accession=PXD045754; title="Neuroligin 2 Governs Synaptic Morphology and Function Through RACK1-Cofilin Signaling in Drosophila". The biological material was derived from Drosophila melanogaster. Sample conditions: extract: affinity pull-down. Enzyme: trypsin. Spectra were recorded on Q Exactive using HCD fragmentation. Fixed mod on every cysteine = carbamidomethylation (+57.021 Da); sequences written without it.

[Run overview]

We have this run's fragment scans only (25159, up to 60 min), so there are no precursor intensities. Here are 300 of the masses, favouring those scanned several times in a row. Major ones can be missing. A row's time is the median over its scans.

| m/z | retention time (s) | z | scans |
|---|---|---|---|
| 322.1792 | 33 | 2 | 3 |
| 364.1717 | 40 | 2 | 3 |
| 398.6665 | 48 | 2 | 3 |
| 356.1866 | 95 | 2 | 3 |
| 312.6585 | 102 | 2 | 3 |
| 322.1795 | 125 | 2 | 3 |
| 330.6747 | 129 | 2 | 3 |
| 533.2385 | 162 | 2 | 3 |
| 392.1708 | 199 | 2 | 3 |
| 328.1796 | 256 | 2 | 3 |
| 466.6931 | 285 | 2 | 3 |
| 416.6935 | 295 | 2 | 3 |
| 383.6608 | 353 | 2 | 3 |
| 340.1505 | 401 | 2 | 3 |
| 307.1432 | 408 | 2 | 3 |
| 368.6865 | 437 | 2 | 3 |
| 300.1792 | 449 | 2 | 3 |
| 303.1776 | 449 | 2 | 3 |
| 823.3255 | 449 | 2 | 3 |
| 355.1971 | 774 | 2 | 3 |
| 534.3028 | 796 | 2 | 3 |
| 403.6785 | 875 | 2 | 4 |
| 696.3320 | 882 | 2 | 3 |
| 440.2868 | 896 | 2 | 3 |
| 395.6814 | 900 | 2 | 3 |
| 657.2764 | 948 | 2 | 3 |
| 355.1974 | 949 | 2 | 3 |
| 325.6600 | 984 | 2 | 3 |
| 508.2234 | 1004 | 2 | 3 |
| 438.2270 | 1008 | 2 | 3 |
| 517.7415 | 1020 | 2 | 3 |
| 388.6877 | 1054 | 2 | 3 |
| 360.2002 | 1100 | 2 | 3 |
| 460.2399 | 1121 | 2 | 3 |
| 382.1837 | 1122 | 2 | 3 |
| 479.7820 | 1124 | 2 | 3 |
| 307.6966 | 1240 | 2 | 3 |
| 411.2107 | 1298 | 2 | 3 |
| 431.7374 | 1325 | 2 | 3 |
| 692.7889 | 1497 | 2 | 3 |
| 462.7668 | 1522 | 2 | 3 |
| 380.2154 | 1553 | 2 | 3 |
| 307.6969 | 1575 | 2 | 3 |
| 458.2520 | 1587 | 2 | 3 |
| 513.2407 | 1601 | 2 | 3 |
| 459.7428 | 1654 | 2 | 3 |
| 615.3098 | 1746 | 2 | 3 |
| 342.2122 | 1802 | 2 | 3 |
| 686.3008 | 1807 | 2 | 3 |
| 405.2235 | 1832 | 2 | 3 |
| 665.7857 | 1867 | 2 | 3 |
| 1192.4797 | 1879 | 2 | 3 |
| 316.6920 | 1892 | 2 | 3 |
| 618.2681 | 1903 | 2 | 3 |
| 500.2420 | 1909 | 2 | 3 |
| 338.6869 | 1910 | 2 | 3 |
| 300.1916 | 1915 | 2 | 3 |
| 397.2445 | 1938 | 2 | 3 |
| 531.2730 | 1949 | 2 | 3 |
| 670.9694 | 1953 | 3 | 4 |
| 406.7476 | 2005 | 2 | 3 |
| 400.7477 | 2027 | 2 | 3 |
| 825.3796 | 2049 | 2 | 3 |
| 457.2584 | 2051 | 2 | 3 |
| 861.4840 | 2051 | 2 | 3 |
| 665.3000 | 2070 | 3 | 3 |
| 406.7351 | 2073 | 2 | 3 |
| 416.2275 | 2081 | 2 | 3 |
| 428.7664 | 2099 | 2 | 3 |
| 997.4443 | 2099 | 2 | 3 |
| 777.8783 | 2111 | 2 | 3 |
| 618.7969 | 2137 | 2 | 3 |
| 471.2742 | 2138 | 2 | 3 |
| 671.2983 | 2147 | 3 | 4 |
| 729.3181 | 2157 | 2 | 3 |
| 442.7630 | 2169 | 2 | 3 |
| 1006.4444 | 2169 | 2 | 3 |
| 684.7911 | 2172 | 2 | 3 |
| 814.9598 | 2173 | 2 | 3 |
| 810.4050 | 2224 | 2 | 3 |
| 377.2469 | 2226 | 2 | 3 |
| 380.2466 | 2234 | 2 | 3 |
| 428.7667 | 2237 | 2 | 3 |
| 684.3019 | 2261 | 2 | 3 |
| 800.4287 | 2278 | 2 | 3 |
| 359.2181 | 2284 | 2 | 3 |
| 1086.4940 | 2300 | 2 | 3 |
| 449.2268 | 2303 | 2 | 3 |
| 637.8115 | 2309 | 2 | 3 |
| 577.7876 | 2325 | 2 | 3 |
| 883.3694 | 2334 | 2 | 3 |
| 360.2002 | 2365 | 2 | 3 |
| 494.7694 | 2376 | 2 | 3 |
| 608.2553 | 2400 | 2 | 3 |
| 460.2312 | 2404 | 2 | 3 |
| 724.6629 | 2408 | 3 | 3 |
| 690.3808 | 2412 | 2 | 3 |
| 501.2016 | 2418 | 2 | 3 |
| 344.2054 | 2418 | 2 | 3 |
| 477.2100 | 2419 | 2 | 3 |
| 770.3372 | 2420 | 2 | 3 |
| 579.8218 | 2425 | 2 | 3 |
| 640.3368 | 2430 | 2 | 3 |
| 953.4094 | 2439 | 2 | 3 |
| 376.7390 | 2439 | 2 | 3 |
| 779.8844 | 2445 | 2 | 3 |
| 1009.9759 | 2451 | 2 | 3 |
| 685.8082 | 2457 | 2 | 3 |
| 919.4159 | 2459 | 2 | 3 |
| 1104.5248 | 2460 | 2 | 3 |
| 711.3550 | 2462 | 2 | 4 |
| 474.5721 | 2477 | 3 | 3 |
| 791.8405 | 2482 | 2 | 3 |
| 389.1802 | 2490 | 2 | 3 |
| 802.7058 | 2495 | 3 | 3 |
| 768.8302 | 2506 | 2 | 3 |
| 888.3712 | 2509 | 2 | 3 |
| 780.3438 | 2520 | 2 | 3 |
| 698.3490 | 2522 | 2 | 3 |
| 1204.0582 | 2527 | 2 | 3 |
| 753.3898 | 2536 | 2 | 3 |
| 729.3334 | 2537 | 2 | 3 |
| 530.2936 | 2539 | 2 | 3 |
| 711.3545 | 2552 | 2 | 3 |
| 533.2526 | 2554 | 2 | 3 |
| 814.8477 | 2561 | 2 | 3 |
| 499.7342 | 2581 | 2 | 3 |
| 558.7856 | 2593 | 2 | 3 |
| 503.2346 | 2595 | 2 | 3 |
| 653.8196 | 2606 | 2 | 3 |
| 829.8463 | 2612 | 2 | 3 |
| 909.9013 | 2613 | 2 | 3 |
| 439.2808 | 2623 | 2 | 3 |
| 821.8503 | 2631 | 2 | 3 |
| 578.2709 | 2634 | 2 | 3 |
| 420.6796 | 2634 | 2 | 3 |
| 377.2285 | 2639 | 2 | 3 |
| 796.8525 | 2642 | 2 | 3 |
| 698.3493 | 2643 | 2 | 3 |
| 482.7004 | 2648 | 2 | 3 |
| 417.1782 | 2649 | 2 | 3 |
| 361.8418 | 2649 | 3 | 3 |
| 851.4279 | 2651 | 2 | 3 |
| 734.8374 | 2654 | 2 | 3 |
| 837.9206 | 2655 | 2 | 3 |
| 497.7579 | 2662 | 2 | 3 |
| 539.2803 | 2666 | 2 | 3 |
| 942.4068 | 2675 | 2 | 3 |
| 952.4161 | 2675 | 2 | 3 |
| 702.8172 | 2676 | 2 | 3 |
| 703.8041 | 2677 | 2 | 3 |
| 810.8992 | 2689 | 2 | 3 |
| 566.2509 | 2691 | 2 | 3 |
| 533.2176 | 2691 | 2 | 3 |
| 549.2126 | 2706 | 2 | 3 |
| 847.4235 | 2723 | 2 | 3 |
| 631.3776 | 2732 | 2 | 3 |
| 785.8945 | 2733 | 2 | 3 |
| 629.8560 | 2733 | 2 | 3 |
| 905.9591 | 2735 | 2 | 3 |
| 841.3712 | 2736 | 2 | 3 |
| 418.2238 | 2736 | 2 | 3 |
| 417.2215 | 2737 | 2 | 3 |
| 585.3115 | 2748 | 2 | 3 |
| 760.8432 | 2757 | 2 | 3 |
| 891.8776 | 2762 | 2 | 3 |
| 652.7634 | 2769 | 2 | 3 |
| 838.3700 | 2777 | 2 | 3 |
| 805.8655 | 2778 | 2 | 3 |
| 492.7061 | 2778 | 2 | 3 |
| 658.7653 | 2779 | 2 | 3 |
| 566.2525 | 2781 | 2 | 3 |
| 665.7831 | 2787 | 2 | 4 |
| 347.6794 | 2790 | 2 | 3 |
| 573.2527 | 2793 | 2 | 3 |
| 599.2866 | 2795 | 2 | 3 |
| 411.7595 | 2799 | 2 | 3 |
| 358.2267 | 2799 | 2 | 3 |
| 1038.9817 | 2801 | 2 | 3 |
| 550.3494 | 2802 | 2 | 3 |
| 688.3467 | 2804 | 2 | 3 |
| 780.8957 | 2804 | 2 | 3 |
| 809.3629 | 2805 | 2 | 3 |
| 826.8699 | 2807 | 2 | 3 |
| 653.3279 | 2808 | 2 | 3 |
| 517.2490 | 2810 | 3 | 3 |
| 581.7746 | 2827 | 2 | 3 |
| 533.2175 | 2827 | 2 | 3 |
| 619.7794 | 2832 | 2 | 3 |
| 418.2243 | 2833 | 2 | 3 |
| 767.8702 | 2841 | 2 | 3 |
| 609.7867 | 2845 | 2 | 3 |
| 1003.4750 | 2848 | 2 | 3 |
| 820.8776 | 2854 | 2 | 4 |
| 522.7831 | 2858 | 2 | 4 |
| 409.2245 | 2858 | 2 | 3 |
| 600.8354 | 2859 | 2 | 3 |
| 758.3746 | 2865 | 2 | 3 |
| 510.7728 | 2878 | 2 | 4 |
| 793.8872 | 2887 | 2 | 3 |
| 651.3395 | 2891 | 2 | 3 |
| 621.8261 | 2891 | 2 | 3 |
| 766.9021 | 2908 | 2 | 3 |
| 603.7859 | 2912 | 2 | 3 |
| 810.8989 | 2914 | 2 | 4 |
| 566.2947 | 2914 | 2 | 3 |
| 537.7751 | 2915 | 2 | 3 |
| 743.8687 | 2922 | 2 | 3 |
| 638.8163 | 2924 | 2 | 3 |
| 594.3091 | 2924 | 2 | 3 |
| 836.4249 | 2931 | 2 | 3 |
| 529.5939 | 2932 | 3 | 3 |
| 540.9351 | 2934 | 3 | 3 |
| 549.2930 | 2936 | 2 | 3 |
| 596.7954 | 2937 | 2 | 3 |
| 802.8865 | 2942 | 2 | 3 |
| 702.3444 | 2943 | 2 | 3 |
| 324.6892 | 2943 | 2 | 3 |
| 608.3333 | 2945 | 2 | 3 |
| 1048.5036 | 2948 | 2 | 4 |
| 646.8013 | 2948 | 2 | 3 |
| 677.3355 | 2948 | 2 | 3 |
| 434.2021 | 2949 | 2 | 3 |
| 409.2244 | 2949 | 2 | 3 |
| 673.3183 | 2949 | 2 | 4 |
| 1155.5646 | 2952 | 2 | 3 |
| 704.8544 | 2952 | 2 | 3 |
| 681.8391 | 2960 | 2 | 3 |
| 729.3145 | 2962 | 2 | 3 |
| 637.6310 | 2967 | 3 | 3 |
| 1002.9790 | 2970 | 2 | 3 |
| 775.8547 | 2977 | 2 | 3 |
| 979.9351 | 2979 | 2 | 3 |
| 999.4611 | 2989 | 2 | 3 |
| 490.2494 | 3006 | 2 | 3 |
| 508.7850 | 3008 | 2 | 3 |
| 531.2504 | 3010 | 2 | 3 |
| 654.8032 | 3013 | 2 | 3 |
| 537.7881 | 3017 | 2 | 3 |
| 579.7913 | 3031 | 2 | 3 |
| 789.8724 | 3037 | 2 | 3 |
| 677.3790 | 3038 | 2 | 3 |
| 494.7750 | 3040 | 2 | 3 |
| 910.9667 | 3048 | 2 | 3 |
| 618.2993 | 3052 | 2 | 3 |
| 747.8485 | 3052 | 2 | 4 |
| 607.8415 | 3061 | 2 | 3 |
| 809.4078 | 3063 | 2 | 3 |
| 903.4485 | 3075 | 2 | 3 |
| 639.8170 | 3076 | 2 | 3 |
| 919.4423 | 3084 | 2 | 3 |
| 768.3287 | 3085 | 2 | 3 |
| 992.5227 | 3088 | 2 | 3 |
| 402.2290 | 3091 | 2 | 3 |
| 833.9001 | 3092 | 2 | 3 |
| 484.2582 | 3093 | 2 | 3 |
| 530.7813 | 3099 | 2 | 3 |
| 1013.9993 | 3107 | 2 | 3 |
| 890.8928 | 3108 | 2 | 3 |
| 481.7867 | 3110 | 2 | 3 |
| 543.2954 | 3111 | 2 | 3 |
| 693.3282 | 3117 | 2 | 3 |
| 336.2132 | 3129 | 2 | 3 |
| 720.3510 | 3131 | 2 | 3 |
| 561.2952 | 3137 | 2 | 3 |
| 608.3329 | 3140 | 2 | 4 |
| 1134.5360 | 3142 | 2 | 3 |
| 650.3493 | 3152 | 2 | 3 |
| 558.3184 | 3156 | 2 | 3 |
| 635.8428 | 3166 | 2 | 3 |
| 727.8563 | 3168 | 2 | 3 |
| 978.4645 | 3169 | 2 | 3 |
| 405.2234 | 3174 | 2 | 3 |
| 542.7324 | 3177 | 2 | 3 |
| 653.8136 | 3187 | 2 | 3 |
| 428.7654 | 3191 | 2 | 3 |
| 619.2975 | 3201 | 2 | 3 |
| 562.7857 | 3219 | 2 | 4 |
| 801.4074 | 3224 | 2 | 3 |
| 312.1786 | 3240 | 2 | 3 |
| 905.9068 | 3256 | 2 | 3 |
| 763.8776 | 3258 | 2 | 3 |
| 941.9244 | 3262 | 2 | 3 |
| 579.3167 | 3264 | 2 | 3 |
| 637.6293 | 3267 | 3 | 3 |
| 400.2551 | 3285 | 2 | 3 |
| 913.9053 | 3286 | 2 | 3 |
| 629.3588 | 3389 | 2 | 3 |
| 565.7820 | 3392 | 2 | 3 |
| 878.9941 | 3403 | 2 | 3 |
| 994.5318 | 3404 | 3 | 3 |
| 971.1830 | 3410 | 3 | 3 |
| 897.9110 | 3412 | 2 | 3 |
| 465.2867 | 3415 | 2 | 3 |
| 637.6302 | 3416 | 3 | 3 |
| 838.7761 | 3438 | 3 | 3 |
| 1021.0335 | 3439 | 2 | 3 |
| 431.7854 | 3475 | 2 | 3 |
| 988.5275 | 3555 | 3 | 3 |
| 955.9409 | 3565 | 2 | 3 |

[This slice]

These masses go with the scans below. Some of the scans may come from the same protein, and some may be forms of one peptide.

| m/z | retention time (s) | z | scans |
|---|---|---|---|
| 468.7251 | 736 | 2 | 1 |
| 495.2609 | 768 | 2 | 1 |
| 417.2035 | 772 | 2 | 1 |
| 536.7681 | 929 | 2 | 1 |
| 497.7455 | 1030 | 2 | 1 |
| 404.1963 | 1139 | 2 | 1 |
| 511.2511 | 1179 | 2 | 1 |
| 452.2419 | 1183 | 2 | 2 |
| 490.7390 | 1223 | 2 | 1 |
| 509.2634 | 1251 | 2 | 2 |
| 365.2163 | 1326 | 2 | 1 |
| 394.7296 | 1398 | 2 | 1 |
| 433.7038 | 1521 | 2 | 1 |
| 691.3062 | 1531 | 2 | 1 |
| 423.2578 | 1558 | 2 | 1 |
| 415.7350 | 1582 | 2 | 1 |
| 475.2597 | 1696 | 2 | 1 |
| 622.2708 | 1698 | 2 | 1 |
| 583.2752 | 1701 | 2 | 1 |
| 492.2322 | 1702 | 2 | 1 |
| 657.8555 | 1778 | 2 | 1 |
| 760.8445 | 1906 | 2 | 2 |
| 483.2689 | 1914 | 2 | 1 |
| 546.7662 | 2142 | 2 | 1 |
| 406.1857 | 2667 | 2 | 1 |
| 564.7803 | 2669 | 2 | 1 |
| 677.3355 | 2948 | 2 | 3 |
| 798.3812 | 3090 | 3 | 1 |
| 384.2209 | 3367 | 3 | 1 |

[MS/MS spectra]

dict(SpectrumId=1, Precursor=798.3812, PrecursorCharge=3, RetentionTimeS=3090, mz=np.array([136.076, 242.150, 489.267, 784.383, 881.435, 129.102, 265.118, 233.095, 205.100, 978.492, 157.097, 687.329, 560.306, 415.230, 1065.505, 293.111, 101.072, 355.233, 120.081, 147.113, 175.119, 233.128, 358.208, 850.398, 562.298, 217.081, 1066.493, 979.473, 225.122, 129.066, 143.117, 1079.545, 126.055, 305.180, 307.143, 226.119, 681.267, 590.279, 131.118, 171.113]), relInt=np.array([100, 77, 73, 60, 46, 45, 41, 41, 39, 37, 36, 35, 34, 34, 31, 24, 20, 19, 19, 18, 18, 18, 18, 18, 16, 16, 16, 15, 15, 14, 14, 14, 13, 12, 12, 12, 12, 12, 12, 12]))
Potential peptides:
  TMVNGNNLAQNAVGSASSNFGPNK isolated at M+1: uncertain
  TMVN(+0.98)GNNLAQNAVGSASSNFGPNK: outside chance
The 1 Da shift has two readings: isotope or deamidation.
Protein: ATP-binding cassette sub-family D member 3 (Abcd3, Q9VWC8), if the peptide is right
Annotation for the leading candidate: 101.072: Imm-Q, 120.081: Imm-F, 129.102: y1-H2O, 147.113: y1, 205.100: a2, 233.095: b2, 358.208: y3, 415.230: y4, 562.298: y5, 850.398: y8, 1065.505: y11

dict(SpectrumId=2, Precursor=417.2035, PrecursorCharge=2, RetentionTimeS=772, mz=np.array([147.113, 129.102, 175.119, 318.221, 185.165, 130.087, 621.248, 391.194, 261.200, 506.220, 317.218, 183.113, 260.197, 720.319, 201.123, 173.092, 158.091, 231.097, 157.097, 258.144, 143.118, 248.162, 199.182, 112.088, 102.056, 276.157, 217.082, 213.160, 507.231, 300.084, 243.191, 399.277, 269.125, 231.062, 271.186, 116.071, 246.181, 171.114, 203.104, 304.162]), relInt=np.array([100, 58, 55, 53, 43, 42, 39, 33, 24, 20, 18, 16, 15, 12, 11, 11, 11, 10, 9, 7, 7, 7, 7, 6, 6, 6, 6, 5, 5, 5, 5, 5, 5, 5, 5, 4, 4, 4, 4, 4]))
Potential peptides:
  LVDDSER: secure
Protein: Dynein heavy chain, cytoplasmic (Dhc64C, P37276)
Annotation: 102.056: Imm-E, 112.088: Imm-R-NH3, 158.091: y1-NH3, 175.119: y1, 185.165: a2, 213.160: b2, 304.162: y2, 391.194: y3, 506.220: y4, 621.248: y5, 720.319: y6

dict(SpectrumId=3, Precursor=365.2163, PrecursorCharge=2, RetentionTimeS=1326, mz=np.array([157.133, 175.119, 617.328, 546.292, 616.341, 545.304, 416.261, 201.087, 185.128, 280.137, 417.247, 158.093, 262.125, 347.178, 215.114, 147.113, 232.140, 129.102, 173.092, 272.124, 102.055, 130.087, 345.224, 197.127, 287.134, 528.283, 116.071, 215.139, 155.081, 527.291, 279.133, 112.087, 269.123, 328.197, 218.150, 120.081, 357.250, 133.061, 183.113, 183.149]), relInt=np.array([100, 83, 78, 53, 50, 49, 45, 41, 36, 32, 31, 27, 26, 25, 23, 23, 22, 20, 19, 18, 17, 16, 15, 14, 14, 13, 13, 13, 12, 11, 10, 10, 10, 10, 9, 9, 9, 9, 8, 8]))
Potential peptides:
  LAEAIGR: secure
Protein: ATP-binding cassette sub-family D member 3 (Abcd3, Q9VWC8)
Annotation: 102.055: Imm-E, 112.087: Imm-R-NH3, 157.133: a2, 158.093: y1-NH3, 173.092: int AE-CO, 175.119: y1, 185.128: b2, 201.087: int AE, 215.114: y2-NH3, 232.140: y2, 272.124: int AEA, 328.197: y3-NH3, 345.224: y3, 416.261: y4, 527.291: y5-H2O, 528.283: y5-NH3, 545.304: y5, 616.341: y6

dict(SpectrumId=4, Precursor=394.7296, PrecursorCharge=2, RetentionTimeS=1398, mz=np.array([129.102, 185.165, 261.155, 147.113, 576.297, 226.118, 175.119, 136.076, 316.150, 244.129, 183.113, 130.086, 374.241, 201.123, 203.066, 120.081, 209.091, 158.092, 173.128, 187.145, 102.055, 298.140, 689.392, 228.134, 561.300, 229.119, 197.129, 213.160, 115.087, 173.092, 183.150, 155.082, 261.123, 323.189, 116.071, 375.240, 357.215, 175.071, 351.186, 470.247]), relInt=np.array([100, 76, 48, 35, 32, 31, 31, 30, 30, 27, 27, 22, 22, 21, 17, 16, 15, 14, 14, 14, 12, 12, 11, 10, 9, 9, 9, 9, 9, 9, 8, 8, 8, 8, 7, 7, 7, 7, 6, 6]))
Potential peptides:
  VLSDLNK: probable
Protein: ATP-binding cassette sub-family D member 3 (Abcd3, Q9VWC8)
Annotation: 129.102: y1-H2O, 130.086: y1-NH3, 147.113: y1, 185.165: a2, 213.160: b2, 244.129: y2-NH3, 261.155: y2, 298.140: int LSD-H2O, 316.150: int LSD, 357.215: y3-NH3, 374.241: y3, 576.297: y5, 689.392: y6

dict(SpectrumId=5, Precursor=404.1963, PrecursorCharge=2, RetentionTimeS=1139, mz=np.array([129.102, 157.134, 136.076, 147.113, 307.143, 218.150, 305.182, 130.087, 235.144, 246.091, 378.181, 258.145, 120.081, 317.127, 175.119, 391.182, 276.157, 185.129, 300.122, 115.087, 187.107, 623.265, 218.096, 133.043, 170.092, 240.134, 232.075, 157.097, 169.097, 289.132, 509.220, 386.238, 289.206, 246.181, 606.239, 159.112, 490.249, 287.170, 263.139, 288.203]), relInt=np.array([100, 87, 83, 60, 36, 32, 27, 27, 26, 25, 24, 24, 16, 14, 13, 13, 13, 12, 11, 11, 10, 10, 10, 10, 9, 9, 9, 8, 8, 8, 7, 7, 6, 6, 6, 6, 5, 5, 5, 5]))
Potential peptides:
  AINMACK: secure
Protein: Dynein heavy chain, cytoplasmic (Dhc64C, P37276)
Annotation: 129.102: y1-H2O, 130.087: y1-NH3, 133.043: Imm-C(cam), 147.113: y1, 157.134: a2, 185.129: b2, 289.132: y2-H2O, 307.143: y2, 317.127: int NMA, 378.181: y3, 509.220: y4, 606.239: y5-NH3, 623.265: y5

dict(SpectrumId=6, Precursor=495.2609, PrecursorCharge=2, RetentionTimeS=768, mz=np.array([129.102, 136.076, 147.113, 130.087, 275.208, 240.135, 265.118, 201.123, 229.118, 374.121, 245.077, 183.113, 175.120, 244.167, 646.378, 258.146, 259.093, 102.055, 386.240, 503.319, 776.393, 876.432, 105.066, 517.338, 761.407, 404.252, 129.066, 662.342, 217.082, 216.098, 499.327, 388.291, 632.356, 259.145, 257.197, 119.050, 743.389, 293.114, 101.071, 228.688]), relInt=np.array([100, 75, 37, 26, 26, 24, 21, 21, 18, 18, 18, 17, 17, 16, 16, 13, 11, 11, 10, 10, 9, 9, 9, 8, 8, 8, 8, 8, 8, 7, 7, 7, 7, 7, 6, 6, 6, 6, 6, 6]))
Potential peptides:
  LDEEVEKK: secure
Protein: Dynein heavy chain, cytoplasmic (Dhc64C, P37276)
Annotation: 102.055: Imm-E, 129.102: y1-H2O, 130.087: y1-NH3, 147.113: y1, 201.123: a2, 229.118: b2, 257.197: y2-H2O, 275.208: y2, 374.121: int DEE, 386.240: y3-H2O, 404.252: y3, 503.319: y4, 632.356: y5, 743.389: y6-H2O, 761.407: y6, 876.432: y7

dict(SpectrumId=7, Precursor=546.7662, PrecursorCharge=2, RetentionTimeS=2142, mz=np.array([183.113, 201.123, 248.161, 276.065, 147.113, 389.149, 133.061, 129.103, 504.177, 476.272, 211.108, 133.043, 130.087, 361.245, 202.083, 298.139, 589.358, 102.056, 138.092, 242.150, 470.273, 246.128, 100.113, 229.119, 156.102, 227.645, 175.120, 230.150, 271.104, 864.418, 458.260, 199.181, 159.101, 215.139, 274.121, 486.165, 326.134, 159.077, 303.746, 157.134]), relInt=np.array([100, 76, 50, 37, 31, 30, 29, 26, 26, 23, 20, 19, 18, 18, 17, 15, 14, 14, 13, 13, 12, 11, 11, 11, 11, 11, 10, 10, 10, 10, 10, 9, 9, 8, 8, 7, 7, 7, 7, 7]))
Potential peptides:
  EVDCLDITK: secure
Protein: Dynein heavy chain, cytoplasmic (Dhc64C, P37276)
Annotation: 102.056: a1, 129.103: y1-H2O, 130.087: y1-NH3, 133.043: Imm-C(cam), 147.113: y1, 201.123: a2, 211.108: b2-H2O, 215.139: int IT, 229.119: b2, 230.150: y2-H2O, 246.128: int CL-CO, 248.161: y2, 274.121: int CL, 276.065: int DC, 326.134: b3-H2O, 361.245: y3, 389.149: int DCL, 458.260: y4-H2O, 476.272: y4, 486.165: b4-H2O, 504.177: b4, 589.358: y5, 864.418: y7

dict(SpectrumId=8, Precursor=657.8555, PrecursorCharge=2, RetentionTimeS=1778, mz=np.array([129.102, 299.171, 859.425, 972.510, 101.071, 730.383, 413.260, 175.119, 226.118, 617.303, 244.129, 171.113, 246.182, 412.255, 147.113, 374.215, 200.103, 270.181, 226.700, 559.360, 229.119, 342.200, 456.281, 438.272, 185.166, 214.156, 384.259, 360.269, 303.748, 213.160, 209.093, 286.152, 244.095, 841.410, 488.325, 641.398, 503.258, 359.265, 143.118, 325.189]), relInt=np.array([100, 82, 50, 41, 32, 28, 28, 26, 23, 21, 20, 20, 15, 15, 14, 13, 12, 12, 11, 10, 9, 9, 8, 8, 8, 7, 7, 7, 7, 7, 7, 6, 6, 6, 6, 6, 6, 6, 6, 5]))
Potential peptides:
  VDKLELNEAQR: secure
Protein: Clathrin heavy chain (Chc, P29742)
Annotation: 101.071: Imm-Q, 175.119: y1, 286.152: y2-NH3, 325.189: b3-H2O, 374.215: y3, 438.272: b4-H2O, 456.281: b4, 503.258: y4, 617.303: y5, 730.383: y6, 841.410: y7-H2O, 859.425: y7, 972.510: y8

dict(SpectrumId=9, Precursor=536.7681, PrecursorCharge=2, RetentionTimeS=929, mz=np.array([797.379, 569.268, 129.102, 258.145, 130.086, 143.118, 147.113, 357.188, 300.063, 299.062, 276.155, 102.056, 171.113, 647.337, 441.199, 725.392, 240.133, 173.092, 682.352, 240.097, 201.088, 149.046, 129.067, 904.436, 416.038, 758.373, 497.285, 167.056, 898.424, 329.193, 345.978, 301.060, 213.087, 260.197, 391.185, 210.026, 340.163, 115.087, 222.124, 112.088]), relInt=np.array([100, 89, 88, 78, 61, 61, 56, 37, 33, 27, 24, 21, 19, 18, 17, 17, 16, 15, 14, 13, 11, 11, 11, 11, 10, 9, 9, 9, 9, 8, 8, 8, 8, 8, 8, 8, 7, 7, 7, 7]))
Potential peptides:
  AERPDIDEK: secure
Protein: Dynein heavy chain, cytoplasmic (Dhc64C, P37276)
Annotation: 102.056: Imm-E, 112.088: Imm-R-NH3, 129.102: y1-H2O, 130.086: y1-NH3, 147.113: y1, 173.092: a2, 201.088: b2, 213.087: int PD, 258.145: y2-H2O, 276.155: y2, 329.193: a3, 340.163: b3-NH3, 357.188: b3, 391.185: y3, 441.199: int PDID, 569.268: b5, 682.352: b6, 797.379: b7

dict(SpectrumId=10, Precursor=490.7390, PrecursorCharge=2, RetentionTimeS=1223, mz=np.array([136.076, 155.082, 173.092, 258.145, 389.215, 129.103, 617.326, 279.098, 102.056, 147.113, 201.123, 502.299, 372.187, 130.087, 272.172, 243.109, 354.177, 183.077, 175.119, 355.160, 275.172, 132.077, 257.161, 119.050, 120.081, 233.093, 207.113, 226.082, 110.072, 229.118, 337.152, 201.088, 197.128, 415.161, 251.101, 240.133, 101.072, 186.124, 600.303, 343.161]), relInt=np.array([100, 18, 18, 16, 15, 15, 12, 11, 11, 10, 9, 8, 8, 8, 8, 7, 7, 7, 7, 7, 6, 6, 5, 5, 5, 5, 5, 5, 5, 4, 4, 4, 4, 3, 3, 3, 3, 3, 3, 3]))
Potential peptides:
  EAYDINQK: secure
Protein: Dynein heavy chain, cytoplasmic (Dhc64C, P37276)
Annotation: 101.072: Imm-Q, 102.056: a1, 129.103: y1-H2O, 130.087: y1-NH3, 136.076: Imm-Y, 147.113: y1, 173.092: a2, 183.077: b2-H2O, 201.088: b2, 201.123: int DI-CO, 229.118: int DI, 243.109: int NQ, 251.101: int YD-CO, 257.161: y2-H2O, 258.145: y2-NH3, 275.172: y2, 279.098: int YD, 343.161: int DIN, 372.187: y3-NH3, 389.215: y3, 502.299: y4, 600.303: y5-NH3, 617.326: y5

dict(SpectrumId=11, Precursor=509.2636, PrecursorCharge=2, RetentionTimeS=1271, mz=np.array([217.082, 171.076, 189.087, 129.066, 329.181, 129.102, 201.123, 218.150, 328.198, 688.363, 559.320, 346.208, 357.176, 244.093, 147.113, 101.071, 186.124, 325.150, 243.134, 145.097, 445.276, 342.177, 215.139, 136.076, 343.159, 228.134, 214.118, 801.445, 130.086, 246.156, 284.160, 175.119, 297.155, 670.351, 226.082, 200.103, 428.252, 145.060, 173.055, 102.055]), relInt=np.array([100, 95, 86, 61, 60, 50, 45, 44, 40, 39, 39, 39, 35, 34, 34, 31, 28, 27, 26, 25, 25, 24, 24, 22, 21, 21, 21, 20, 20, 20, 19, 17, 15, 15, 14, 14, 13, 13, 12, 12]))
Potential peptides:
  TDLENVQAK: secure
Protein: Dynein heavy chain, cytoplasmic (Dhc64C, P37276)
Annotation: 101.071: Imm-Q, 102.055: Imm-E, 129.102: y1-H2O, 130.086: y1-NH3, 147.113: y1, 186.124: int NV-CO, 189.087: a2, 200.103: int QA, 201.123: y2-NH3, 214.118: int NV, 215.139: int LE-CO, 217.082: b2, 218.150: y2, 226.082: int EN-H2O, 228.134: int VQ, 243.134: int LE, 244.093: int EN, 325.150: int ENV-H2O, 328.198: y3-H2O, 329.181: y3-NH3, 342.177: int NVQ, 343.159: int ENV, 346.208: y3, 357.176: int LEN, 428.252: y4-NH3, 445.276: y4, 559.320: y5, 670.351: y6-H2O, 688.363: y6, 801.445: y7

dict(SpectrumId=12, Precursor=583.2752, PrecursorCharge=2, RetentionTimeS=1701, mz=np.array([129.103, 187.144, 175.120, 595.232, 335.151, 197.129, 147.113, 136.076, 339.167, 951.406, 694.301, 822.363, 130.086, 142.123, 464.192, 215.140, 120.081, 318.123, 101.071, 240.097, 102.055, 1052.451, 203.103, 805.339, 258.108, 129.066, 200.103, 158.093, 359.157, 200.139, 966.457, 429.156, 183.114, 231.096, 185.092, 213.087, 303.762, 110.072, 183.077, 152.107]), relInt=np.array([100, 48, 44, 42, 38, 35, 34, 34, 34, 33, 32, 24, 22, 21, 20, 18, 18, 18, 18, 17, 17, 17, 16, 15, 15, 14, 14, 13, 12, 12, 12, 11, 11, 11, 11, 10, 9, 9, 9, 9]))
Potential peptides:
  ITEQVMECR: probable
Protein: Protein sly1 homolog (Slh, Q24179)
Annotation: 101.071: Imm-Q, 102.055: Imm-E, 158.093: y1-NH3, 175.120: y1, 187.144: a2, 197.129: b2-H2O, 203.103: int TE-CO, 213.087: int TE-H2O, 215.140: b2, 231.096: int TE, 240.097: int EQ-H2O, 258.108: int EQ, 318.123: y2-NH3, 335.151: y2, 359.157: int TEQ, 464.192: y3, 595.232: y4, 694.301: y5, 805.339: y6-NH3, 822.363: y6, 951.406: y7, 1052.451: y8

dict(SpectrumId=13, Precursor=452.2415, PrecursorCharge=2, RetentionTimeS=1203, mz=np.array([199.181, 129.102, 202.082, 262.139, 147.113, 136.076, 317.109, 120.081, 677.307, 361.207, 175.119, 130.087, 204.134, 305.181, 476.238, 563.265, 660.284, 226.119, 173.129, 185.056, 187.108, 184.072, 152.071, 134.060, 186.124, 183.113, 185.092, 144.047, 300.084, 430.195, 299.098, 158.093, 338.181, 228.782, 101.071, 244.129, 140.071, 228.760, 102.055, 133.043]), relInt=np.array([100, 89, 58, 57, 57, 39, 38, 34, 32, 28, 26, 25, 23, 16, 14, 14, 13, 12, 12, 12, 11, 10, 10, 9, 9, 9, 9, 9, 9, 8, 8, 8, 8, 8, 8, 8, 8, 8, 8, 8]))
Potential peptides:
  LINSDVDK: secure
Protein: RE31492p (vari, Q8SXI6)
Annotation: 129.102: y1-H2O, 130.087: y1-NH3, 147.113: y1, 199.181: a2, 244.129: y2-H2O, 262.139: y2, 299.098: int NSD-H2O, 317.109: int NSD, 361.207: y3, 430.195: int INSD, 476.238: y4, 563.265: y5, 660.284: y6-NH3, 677.307: y6

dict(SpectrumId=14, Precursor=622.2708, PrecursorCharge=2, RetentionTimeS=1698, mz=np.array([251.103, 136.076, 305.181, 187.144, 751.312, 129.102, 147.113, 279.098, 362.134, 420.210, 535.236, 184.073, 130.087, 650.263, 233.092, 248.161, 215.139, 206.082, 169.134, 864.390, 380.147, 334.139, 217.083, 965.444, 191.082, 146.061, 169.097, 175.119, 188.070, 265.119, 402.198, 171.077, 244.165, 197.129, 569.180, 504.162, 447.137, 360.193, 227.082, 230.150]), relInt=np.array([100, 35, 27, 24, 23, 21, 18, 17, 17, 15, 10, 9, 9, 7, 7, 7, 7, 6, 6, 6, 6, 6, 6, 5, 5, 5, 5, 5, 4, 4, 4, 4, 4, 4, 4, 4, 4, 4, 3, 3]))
Potential peptides:
  DYTLTDDDGTK: secure
Protein: Cytochrome P450 9b2 (Cyp9b2, Q9V4I1)
Annotation: 129.102: y1-H2O, 130.087: y1-NH3, 136.076: Imm-Y, 147.113: y1, 187.144: int TL-CO, 197.129: int TL-H2O, 215.139: int TL, 217.083: int TD, 230.150: y2-H2O, 248.161: y2, 251.103: a2, 265.119: int YT, 279.098: b2, 305.181: y3, 362.134: b3-H2O, 380.147: b3, 402.198: y4-H2O, 420.210: y4, 447.137: int TDDD, 535.236: y5, 650.263: y6, 751.312: y7, 864.390: y8, 965.444: y9

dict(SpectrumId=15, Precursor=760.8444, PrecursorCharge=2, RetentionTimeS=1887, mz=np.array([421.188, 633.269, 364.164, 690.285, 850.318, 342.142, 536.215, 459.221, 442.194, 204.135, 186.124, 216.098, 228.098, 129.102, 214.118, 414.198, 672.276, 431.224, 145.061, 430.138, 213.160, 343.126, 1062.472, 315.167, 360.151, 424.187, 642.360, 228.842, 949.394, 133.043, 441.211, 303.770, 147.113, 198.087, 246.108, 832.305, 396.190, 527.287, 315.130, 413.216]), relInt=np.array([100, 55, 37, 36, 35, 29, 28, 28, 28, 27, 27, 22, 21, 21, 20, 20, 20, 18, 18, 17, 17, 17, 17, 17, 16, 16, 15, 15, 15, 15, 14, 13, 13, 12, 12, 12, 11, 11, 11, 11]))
Potential peptides:
  SGTNVLVCGPN(+0.98)GCGK: secure
Protein: ATP-binding cassette sub-family D member 3 (Abcd3, Q9VWC8)
Annotation: 129.102: y1-H2O, 133.043: Imm-C(cam), 145.061: b2, 147.113: y1, 186.124: y2-H2O, 198.087: int TN-H2O, 204.135: y2, 213.160: int VL, 214.118: int NV, 216.098: int TN, 228.098: b3-H2O, 246.108: b3, 315.167: int TNV, 342.142: b4-H2O, 343.126: b4-NH3, 360.151: b4, 364.164: y3, 421.188: y4, 430.138: int CGPN(+0.98), 431.224: a5, 441.211: b5-H2O, 442.194: b5-NH3, 459.221: b5, 536.215: y5, 633.269: y6, 690.285: y7, 850.318: y8, 949.394: y9, 1062.472: y10

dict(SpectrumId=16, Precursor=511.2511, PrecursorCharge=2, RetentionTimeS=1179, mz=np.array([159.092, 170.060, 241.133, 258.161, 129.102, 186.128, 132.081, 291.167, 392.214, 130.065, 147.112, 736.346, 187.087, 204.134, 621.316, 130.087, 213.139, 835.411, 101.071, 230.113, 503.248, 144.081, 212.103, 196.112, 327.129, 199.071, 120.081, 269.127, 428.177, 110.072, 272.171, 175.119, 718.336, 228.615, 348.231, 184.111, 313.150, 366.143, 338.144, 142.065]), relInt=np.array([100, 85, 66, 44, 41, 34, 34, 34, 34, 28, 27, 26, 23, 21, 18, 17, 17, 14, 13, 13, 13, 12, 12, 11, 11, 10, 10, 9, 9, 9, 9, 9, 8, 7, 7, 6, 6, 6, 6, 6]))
Potential peptides:
  WVDTQTSGK: secure
Protein: Serpin 38F, isoform A (Spn38F, Q9VII7)
Annotation: 101.071: Imm-Q, 129.102: y1-H2O, 130.087: y1-NH3, 147.112: y1, 159.092: Imm-W, 204.134: y2, 212.103: int TQ-H2O, 230.113: int TQ, 258.161: a2, 291.167: y3, 392.214: y4, 503.248: y5-NH3, 621.316: y6, 718.336: y7-H2O, 736.346: y7, 835.411: y8

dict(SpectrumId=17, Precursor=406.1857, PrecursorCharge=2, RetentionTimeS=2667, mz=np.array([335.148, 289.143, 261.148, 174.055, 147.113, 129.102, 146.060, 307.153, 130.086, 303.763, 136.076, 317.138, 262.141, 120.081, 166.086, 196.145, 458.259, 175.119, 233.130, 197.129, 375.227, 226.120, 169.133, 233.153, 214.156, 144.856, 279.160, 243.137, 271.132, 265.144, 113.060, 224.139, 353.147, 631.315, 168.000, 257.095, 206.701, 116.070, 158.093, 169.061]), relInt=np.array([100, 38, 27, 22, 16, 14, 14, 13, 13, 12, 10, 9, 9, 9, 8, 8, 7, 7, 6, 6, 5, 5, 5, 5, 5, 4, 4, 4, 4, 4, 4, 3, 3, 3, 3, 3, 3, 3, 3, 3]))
Potential peptides: no peptide assigned

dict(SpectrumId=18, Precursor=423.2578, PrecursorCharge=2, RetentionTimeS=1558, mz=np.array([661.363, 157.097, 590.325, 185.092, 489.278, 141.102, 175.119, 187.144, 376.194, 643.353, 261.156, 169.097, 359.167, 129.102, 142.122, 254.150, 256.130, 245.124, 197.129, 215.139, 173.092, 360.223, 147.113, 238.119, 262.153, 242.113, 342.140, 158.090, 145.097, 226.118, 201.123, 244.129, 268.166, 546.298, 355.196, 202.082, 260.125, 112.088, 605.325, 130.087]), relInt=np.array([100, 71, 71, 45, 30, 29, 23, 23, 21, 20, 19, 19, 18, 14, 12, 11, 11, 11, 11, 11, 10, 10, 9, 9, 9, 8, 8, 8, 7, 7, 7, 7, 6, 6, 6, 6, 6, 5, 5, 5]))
Potential peptides:
  ITASIVNK: probable
Protein: Serpin 38F, isoform A (Spn38F, Q9VII7)
Annotation: 129.102: y1-H2O, 130.087: y1-NH3, 147.113: y1, 187.144: a2, 197.129: b2-H2O, 215.139: b2, 244.129: y2-NH3, 261.156: y2, 268.166: b3-H2O, 355.196: b4-H2O, 360.223: y3

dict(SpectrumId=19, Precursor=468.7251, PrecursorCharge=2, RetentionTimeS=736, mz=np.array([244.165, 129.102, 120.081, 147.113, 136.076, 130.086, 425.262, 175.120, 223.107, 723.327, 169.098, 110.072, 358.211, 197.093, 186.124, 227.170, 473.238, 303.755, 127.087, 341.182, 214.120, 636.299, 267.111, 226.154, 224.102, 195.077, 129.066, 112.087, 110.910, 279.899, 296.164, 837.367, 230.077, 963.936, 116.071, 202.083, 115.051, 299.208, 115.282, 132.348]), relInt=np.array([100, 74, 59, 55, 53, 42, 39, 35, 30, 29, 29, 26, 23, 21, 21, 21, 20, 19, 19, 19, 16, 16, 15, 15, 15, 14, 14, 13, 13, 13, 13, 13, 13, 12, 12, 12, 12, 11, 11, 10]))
Potential peptides:
  VNSYDNPK: secure
Protein: Cytochrome P450 9b2 (Cyp9b2, Q9V4I1)
Annotation: 129.102: y1-H2O, 130.086: y1-NH3, 136.076: Imm-Y, 147.113: y1, 186.124: a2, 197.093: b2-NH3, 202.083: int NS, 214.120: b2, 226.154: y2-H2O, 230.077: int DN, 244.165: y2, 341.182: y3-NH3, 358.211: y3, 473.238: y4, 636.299: y5, 723.327: y6, 837.367: y7

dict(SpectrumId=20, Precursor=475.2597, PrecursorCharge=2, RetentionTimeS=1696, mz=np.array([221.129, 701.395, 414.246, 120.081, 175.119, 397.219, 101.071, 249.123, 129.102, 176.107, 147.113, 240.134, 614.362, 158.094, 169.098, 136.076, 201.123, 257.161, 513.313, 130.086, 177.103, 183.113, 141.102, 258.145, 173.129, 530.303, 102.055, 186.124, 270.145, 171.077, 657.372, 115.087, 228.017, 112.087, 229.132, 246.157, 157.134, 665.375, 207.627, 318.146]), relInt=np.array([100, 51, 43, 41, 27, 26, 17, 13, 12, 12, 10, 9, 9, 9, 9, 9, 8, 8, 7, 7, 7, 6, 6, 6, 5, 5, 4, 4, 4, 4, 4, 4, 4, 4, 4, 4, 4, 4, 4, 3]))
Potential peptides:
  TFSTVPAAR: secure
Protein: Dynein heavy chain, cytoplasmic (Dhc64C, P37276)
Annotation: 112.087: Imm-R-NH3, 120.081: Imm-F, 141.102: int PA-CO, 158.094: y1-NH3, 169.098: int PA, 173.129: int TV-CO, 175.119: y1, 183.113: int TV-H2O, 201.123: int TV, 207.627: y4++, 221.129: a2, 229.132: y2-NH3, 240.134: int PAA, 246.157: y2, 249.123: b2, 257.161: y5++, 318.146: b3-H2O, 397.219: y4-NH3, 414.246: y4, 513.313: y5, 614.362: y6, 701.395: y7

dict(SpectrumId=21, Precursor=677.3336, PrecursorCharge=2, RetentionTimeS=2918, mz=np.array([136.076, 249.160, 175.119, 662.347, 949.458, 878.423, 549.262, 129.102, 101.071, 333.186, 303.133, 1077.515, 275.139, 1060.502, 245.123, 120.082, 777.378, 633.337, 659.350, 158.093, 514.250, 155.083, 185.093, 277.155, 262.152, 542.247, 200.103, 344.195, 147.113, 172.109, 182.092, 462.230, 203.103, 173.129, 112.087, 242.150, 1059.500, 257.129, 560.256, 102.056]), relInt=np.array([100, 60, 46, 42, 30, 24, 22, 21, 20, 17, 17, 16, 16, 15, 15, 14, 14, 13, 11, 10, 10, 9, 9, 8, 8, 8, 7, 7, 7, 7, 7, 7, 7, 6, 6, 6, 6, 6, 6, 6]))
Potential peptides:
  YIQATDLSEASR: secure
Protein: Cofilin/actin-depolymerizing factor homolog (tsr, P45594)
Annotation: 101.071: Imm-Q, 102.056: Imm-E, 112.087: Imm-R-NH3, 136.076: Imm-Y, 158.093: y1-NH3, 172.109: int QA-CO, 175.119: y1, 200.103: int QA, 242.150: int IQ, 245.123: y2-NH3, 249.160: a2, 262.152: y2, 277.155: b2, 333.186: y3, 462.230: y4, 549.262: y5, 662.347: y6, 777.378: y7, 878.423: y8, 949.458: y9, 1059.500: y10-H2O, 1077.515: y10

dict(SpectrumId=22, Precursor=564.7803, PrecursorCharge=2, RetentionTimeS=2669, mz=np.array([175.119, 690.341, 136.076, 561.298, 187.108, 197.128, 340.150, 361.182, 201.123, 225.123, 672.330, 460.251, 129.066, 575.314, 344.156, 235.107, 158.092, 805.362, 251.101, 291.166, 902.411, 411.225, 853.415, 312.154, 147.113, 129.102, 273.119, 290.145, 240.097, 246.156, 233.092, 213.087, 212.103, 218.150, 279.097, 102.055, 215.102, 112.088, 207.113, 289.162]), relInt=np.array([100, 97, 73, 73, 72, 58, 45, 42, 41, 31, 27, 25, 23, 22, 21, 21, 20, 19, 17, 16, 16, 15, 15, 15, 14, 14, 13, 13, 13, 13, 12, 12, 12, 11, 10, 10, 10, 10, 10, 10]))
Potential peptides:
  (-17.03)-QIDVETVADR: secure
Protein: Cofilin/actin-depolymerizing factor homolog (tsr, P45594)
Annotation: 102.055: Imm-E, 112.088: Imm-R-NH3, 158.092: y1-NH3, 175.119: y1, 187.108: int DV-CO, 197.128: a2, 201.123: int TV, 207.113: b2-H2O, 215.102: int DV, 225.123: b2, 273.119: y2-NH3, 290.145: y2, 312.154: a3, 340.150: b3, 344.156: y3-NH3, 361.182: y3, 460.251: y4, 561.298: y5, 672.330: y6-H2O, 690.341: y6

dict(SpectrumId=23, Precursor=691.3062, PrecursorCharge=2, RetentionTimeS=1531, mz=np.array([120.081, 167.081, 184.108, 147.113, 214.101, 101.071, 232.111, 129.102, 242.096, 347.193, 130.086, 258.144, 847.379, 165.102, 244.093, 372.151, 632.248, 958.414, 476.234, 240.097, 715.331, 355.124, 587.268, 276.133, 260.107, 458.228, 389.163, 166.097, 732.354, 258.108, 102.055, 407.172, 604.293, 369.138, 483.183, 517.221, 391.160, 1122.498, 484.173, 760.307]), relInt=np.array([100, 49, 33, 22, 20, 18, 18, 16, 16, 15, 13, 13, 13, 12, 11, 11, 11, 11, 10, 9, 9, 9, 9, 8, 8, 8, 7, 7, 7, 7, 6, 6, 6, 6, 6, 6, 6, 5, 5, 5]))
Potential peptides:
  QMFQDQQEAEK: secure
Protein: Dynein heavy chain, cytoplasmic (Dhc64C, P37276)
Annotation: 101.071: a1, 102.055: Imm-E, 120.081: Imm-F, 129.102: y1-H2O, 130.086: y1-NH3, 147.113: y1, 232.111: a2, 240.097: int QE-H2O, 242.096: b2-H2O, 244.093: int QD, 258.108: int QE, 258.144: y2-H2O, 260.107: b2, 276.133: int FQ, 347.193: y3, 372.151: int QDQ, 389.163: b3-H2O, 391.160: int FQD, 407.172: b3, 458.228: y4-H2O, 476.234: y4, 517.221: b4-H2O, 587.268: y5-NH3, 604.293: y5, 632.248: b5-H2O, 715.331: y6-NH3, 732.354: y6, 760.307: b6-H2O, 847.379: y7, 958.414: y8-NH3, 1122.498: y9

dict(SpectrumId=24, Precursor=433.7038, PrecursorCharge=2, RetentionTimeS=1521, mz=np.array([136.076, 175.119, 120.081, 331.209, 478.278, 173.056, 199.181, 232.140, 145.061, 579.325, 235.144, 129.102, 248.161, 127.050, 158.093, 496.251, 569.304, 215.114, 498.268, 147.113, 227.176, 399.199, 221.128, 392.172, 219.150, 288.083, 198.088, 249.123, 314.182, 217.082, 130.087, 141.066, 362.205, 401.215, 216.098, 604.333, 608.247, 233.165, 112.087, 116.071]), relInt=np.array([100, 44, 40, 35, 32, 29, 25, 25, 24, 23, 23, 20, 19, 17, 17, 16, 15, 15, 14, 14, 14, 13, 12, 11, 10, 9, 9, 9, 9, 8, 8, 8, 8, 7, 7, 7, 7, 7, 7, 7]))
Potential peptides:
  DGDTFVGR: secure
Protein: CG7409 (Dmel\CG7409, Q9VSA9)
Annotation: 112.087: Imm-R-NH3, 120.081: Imm-F, 145.061: a2, 158.093: y1-NH3, 173.056: b2, 175.119: y1, 215.114: y2-NH3, 217.082: int DT, 221.128: int TF-CO, 232.140: y2, 249.123: int TF, 288.083: b3, 314.182: y3-NH3, 331.209: y3, 478.278: y4, 579.325: y5

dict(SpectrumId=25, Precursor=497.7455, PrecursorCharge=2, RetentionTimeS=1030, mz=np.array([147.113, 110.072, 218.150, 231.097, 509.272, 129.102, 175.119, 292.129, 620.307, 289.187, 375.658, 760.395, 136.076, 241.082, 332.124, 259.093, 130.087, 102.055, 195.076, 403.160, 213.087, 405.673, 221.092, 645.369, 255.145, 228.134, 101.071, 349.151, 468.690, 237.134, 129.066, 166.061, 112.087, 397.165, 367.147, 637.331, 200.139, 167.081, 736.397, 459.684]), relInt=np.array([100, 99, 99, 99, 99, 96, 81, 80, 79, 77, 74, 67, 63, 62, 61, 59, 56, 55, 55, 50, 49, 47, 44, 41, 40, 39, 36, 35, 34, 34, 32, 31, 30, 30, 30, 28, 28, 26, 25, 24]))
Potential peptides:
  EEVQGYAAK: secure
Protein: AP-2 complex subunit alpha (AP-2alpha, P91926)
Annotation: 101.071: Imm-Q, 102.055: a1, 129.102: y1-H2O, 130.087: y1-NH3, 136.076: Imm-Y, 147.113: y1, 200.139: y2-H2O, 218.150: y2, 221.092: int GY, 228.134: int VQ, 231.097: a2, 241.082: b2-H2O, 259.093: b2, 289.187: y3, 292.129: int GYA, 349.151: int QGY, 509.272: y5, 620.307: y6-NH3, 637.331: y6, 736.397: y7

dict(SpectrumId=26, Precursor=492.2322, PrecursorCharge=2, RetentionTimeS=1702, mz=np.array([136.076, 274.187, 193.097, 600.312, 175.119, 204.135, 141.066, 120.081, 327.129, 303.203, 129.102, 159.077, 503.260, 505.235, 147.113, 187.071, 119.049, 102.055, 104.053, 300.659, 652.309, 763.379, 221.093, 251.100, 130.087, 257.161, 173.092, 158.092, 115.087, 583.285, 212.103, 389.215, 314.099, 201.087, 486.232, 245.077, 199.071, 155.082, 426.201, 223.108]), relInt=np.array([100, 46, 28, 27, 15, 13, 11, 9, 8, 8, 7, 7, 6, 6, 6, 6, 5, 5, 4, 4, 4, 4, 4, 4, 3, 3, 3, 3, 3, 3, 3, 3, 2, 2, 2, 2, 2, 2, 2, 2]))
Potential peptides:
  GYYPNDVR: secure
Protein: CG7409 (Dmel\CG7409, Q9VSA9)
Annotation: 136.076: Imm-Y, 158.092: y1-NH3, 175.119: y1, 193.097: a2, 212.103: int PN, 221.093: b2, 257.161: y2-NH3, 274.187: y2, 300.659: y5++, 327.129: int PND, 389.215: y3, 426.201: int PNDV, 486.232: y4-NH3, 503.260: y4, 583.285: y5-NH3, 600.312: y5, 763.379: y6

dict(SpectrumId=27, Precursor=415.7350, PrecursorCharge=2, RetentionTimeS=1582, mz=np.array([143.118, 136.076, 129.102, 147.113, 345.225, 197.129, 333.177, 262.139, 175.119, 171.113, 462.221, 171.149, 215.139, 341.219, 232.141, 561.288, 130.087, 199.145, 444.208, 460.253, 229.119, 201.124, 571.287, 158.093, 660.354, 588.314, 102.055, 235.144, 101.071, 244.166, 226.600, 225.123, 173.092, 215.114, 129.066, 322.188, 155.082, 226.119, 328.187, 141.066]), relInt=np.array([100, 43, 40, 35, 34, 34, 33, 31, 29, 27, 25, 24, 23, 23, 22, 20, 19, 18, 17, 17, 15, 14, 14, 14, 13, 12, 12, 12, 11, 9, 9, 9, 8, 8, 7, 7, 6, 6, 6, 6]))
Potential peptides:
  GLVVEADK: secure
Protein: Dynein heavy chain, cytoplasmic (Dhc64C, P37276)
Annotation: 102.055: Imm-E, 129.102: y1-H2O, 130.087: y1-NH3, 143.118: a2, 147.113: y1, 171.113: b2, 262.139: y2, 328.187: int VVE, 333.177: y3, 444.208: y4-H2O, 462.221: y4, 561.288: y5, 660.354: y6

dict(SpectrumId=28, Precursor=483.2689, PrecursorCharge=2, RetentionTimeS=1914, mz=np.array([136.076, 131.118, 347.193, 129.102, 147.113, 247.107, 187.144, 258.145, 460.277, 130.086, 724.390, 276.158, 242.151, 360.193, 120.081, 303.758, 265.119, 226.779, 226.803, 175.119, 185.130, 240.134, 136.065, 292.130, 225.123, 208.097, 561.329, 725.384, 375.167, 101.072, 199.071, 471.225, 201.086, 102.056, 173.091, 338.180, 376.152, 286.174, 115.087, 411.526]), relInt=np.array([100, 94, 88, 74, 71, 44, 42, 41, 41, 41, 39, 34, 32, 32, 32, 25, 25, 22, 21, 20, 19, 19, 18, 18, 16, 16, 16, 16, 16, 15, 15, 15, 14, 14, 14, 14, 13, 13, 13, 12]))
Potential peptides:
  IQYTIAEK: secure
Protein: ATP-binding cassette sub-family D member 3 (Abcd3, Q9VWC8)
Annotation: 101.072: Imm-Q, 102.056: Imm-E, 129.102: y1-H2O, 130.086: y1-NH3, 136.076: Imm-Y, 147.113: y1, 173.091: int AE-CO, 185.130: int IA, 201.086: int AE, 225.123: b2-NH3, 242.151: b2, 247.107: int YT-H2O, 258.145: y2-H2O, 265.119: int YT, 276.158: y2, 286.174: int TIA, 292.130: int QY, 347.193: y3, 460.277: y4, 561.329: y5, 724.390: y6

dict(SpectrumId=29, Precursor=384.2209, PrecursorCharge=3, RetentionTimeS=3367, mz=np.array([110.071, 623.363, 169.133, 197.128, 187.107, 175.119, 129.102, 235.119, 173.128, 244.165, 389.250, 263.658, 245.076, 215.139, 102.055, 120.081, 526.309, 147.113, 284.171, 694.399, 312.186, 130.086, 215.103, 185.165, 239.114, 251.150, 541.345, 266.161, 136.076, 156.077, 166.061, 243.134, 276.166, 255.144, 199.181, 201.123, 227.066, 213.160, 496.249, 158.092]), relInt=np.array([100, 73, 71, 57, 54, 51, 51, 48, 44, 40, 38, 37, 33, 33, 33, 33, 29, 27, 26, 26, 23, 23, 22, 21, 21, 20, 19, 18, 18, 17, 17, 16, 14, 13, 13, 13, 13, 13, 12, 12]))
Potential peptides:
  VPVIEVETHK: probable
Protein: Dynein heavy chain, cytoplasmic (Dhc64C, P37276)
Annotation: 102.055: Imm-E, 110.071: Imm-H, 129.102: y1-H2O, 130.086: y1-NH3, 147.113: y1, 169.133: a2, 197.128: b2, 266.161: y2-H2O, 284.171: y2, 496.249: y4-H2O

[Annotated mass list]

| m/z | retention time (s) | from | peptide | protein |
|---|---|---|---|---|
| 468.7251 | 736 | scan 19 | VNSYDNPK | Cyp9b2 |
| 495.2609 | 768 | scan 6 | LDEEVEKK | Dhc64C |
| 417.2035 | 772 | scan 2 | LVDDSER | Dhc64C |
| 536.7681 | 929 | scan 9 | AERPDIDEK | Dhc64C |
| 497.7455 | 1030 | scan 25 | EEVQGYAAK | AP-2alpha |
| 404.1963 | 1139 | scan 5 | AINMACK | Dhc64C |
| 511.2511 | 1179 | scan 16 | WVDTQTSGK | Spn38F |
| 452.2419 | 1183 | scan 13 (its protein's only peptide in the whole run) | LINSDVDK | vari (rests on one peptide) |
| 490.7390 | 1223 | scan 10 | EAYDINQK | Dhc64C |
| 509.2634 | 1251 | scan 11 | TDLENVQAK | Dhc64C |
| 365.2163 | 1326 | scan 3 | LAEAIGR | Abcd3 |
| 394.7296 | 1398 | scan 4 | VLSDLNK | Abcd3 |
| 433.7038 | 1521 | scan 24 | DGDTFVGR | CG7409 (Q9VSA9) |
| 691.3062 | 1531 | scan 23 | QMFQDQQEAEK | Dhc64C |
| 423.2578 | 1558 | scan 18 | ITASIVNK | Spn38F |
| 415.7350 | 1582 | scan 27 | GLVVEADK | Dhc64C |
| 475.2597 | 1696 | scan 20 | TFSTVPAAR | Dhc64C |
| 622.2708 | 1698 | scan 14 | DYTLTDDDGTK | Cyp9b2 |
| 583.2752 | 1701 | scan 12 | ITEQVMECR | Slh |
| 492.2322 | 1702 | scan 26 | GYYPNDVR | CG7409 (Q9VSA9) |
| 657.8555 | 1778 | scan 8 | VDKLELNEAQR | Chc |
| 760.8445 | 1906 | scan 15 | SGTNVLVCGPN(+0.98)GCGK | Abcd3 |
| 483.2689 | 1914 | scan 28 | IQYTIAEK | Abcd3 |
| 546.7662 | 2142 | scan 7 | EVDCLDITK | Dhc64C |
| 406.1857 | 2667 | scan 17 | unlabelled | - |
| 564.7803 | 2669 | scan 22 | (-17.03)-QIDVETVADR | tsr |
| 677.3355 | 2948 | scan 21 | YIQATDLSEASR | tsr |
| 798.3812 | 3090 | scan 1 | TMVNGNNLAQNAVGSASSNFGPNK isolated at M+1 (uncertain) | Abcd3, if the peptide is right |
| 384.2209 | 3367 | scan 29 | VPVIEVETHK | Dhc64C |

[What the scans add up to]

- Scans 2, 5, 6, 7, 9, 10, 11, 20, 23, 27 and 29: 11 peptides of Dynein heavy chain, cytoplasmic (Dhc64C, P37276). These scans cover residues 122-129, 526-534, 897-904, 2537-2546, 2822-2828, 3227-3237, 3449-3457, 3705-3713, 3762-3769, 4067-4073 and 4144-4152 of its 4639 residues.
- Scans 3, 4, 15 and 28: 4 peptides of ATP-binding cassette sub-family D member 3 (Abcd3, Q9VWC8). These scans cover residues 46-53, 371-377, 401-407 and 471-485 of its 665 residues. Scan 1 may belong here too.
- Scans 14 and 19: 2 peptides of Cytochrome P450 9b2 (Cyp9b2, Q9V4I1). These scans cover residues 199-206 and 381-391 of its 505 residues.
- Scans 16 and 18: 2 peptides of Serpin 38F, isoform A (Spn38F, Q9VII7). These scans cover residues 133-149 of its 372 residues.
- Scans 21 and 22: 2 peptides of Cofilin/actin-depolymerizing factor homolog (tsr, P45594). These scans cover residues 36-45 and 124-135 of its 148 residues.
- Scans 24 and 26: 2 peptides of CG7409 (Dmel\CG7409, Q9VSA9). These scans cover residues 92-99 and 110-117 of its 154 residues.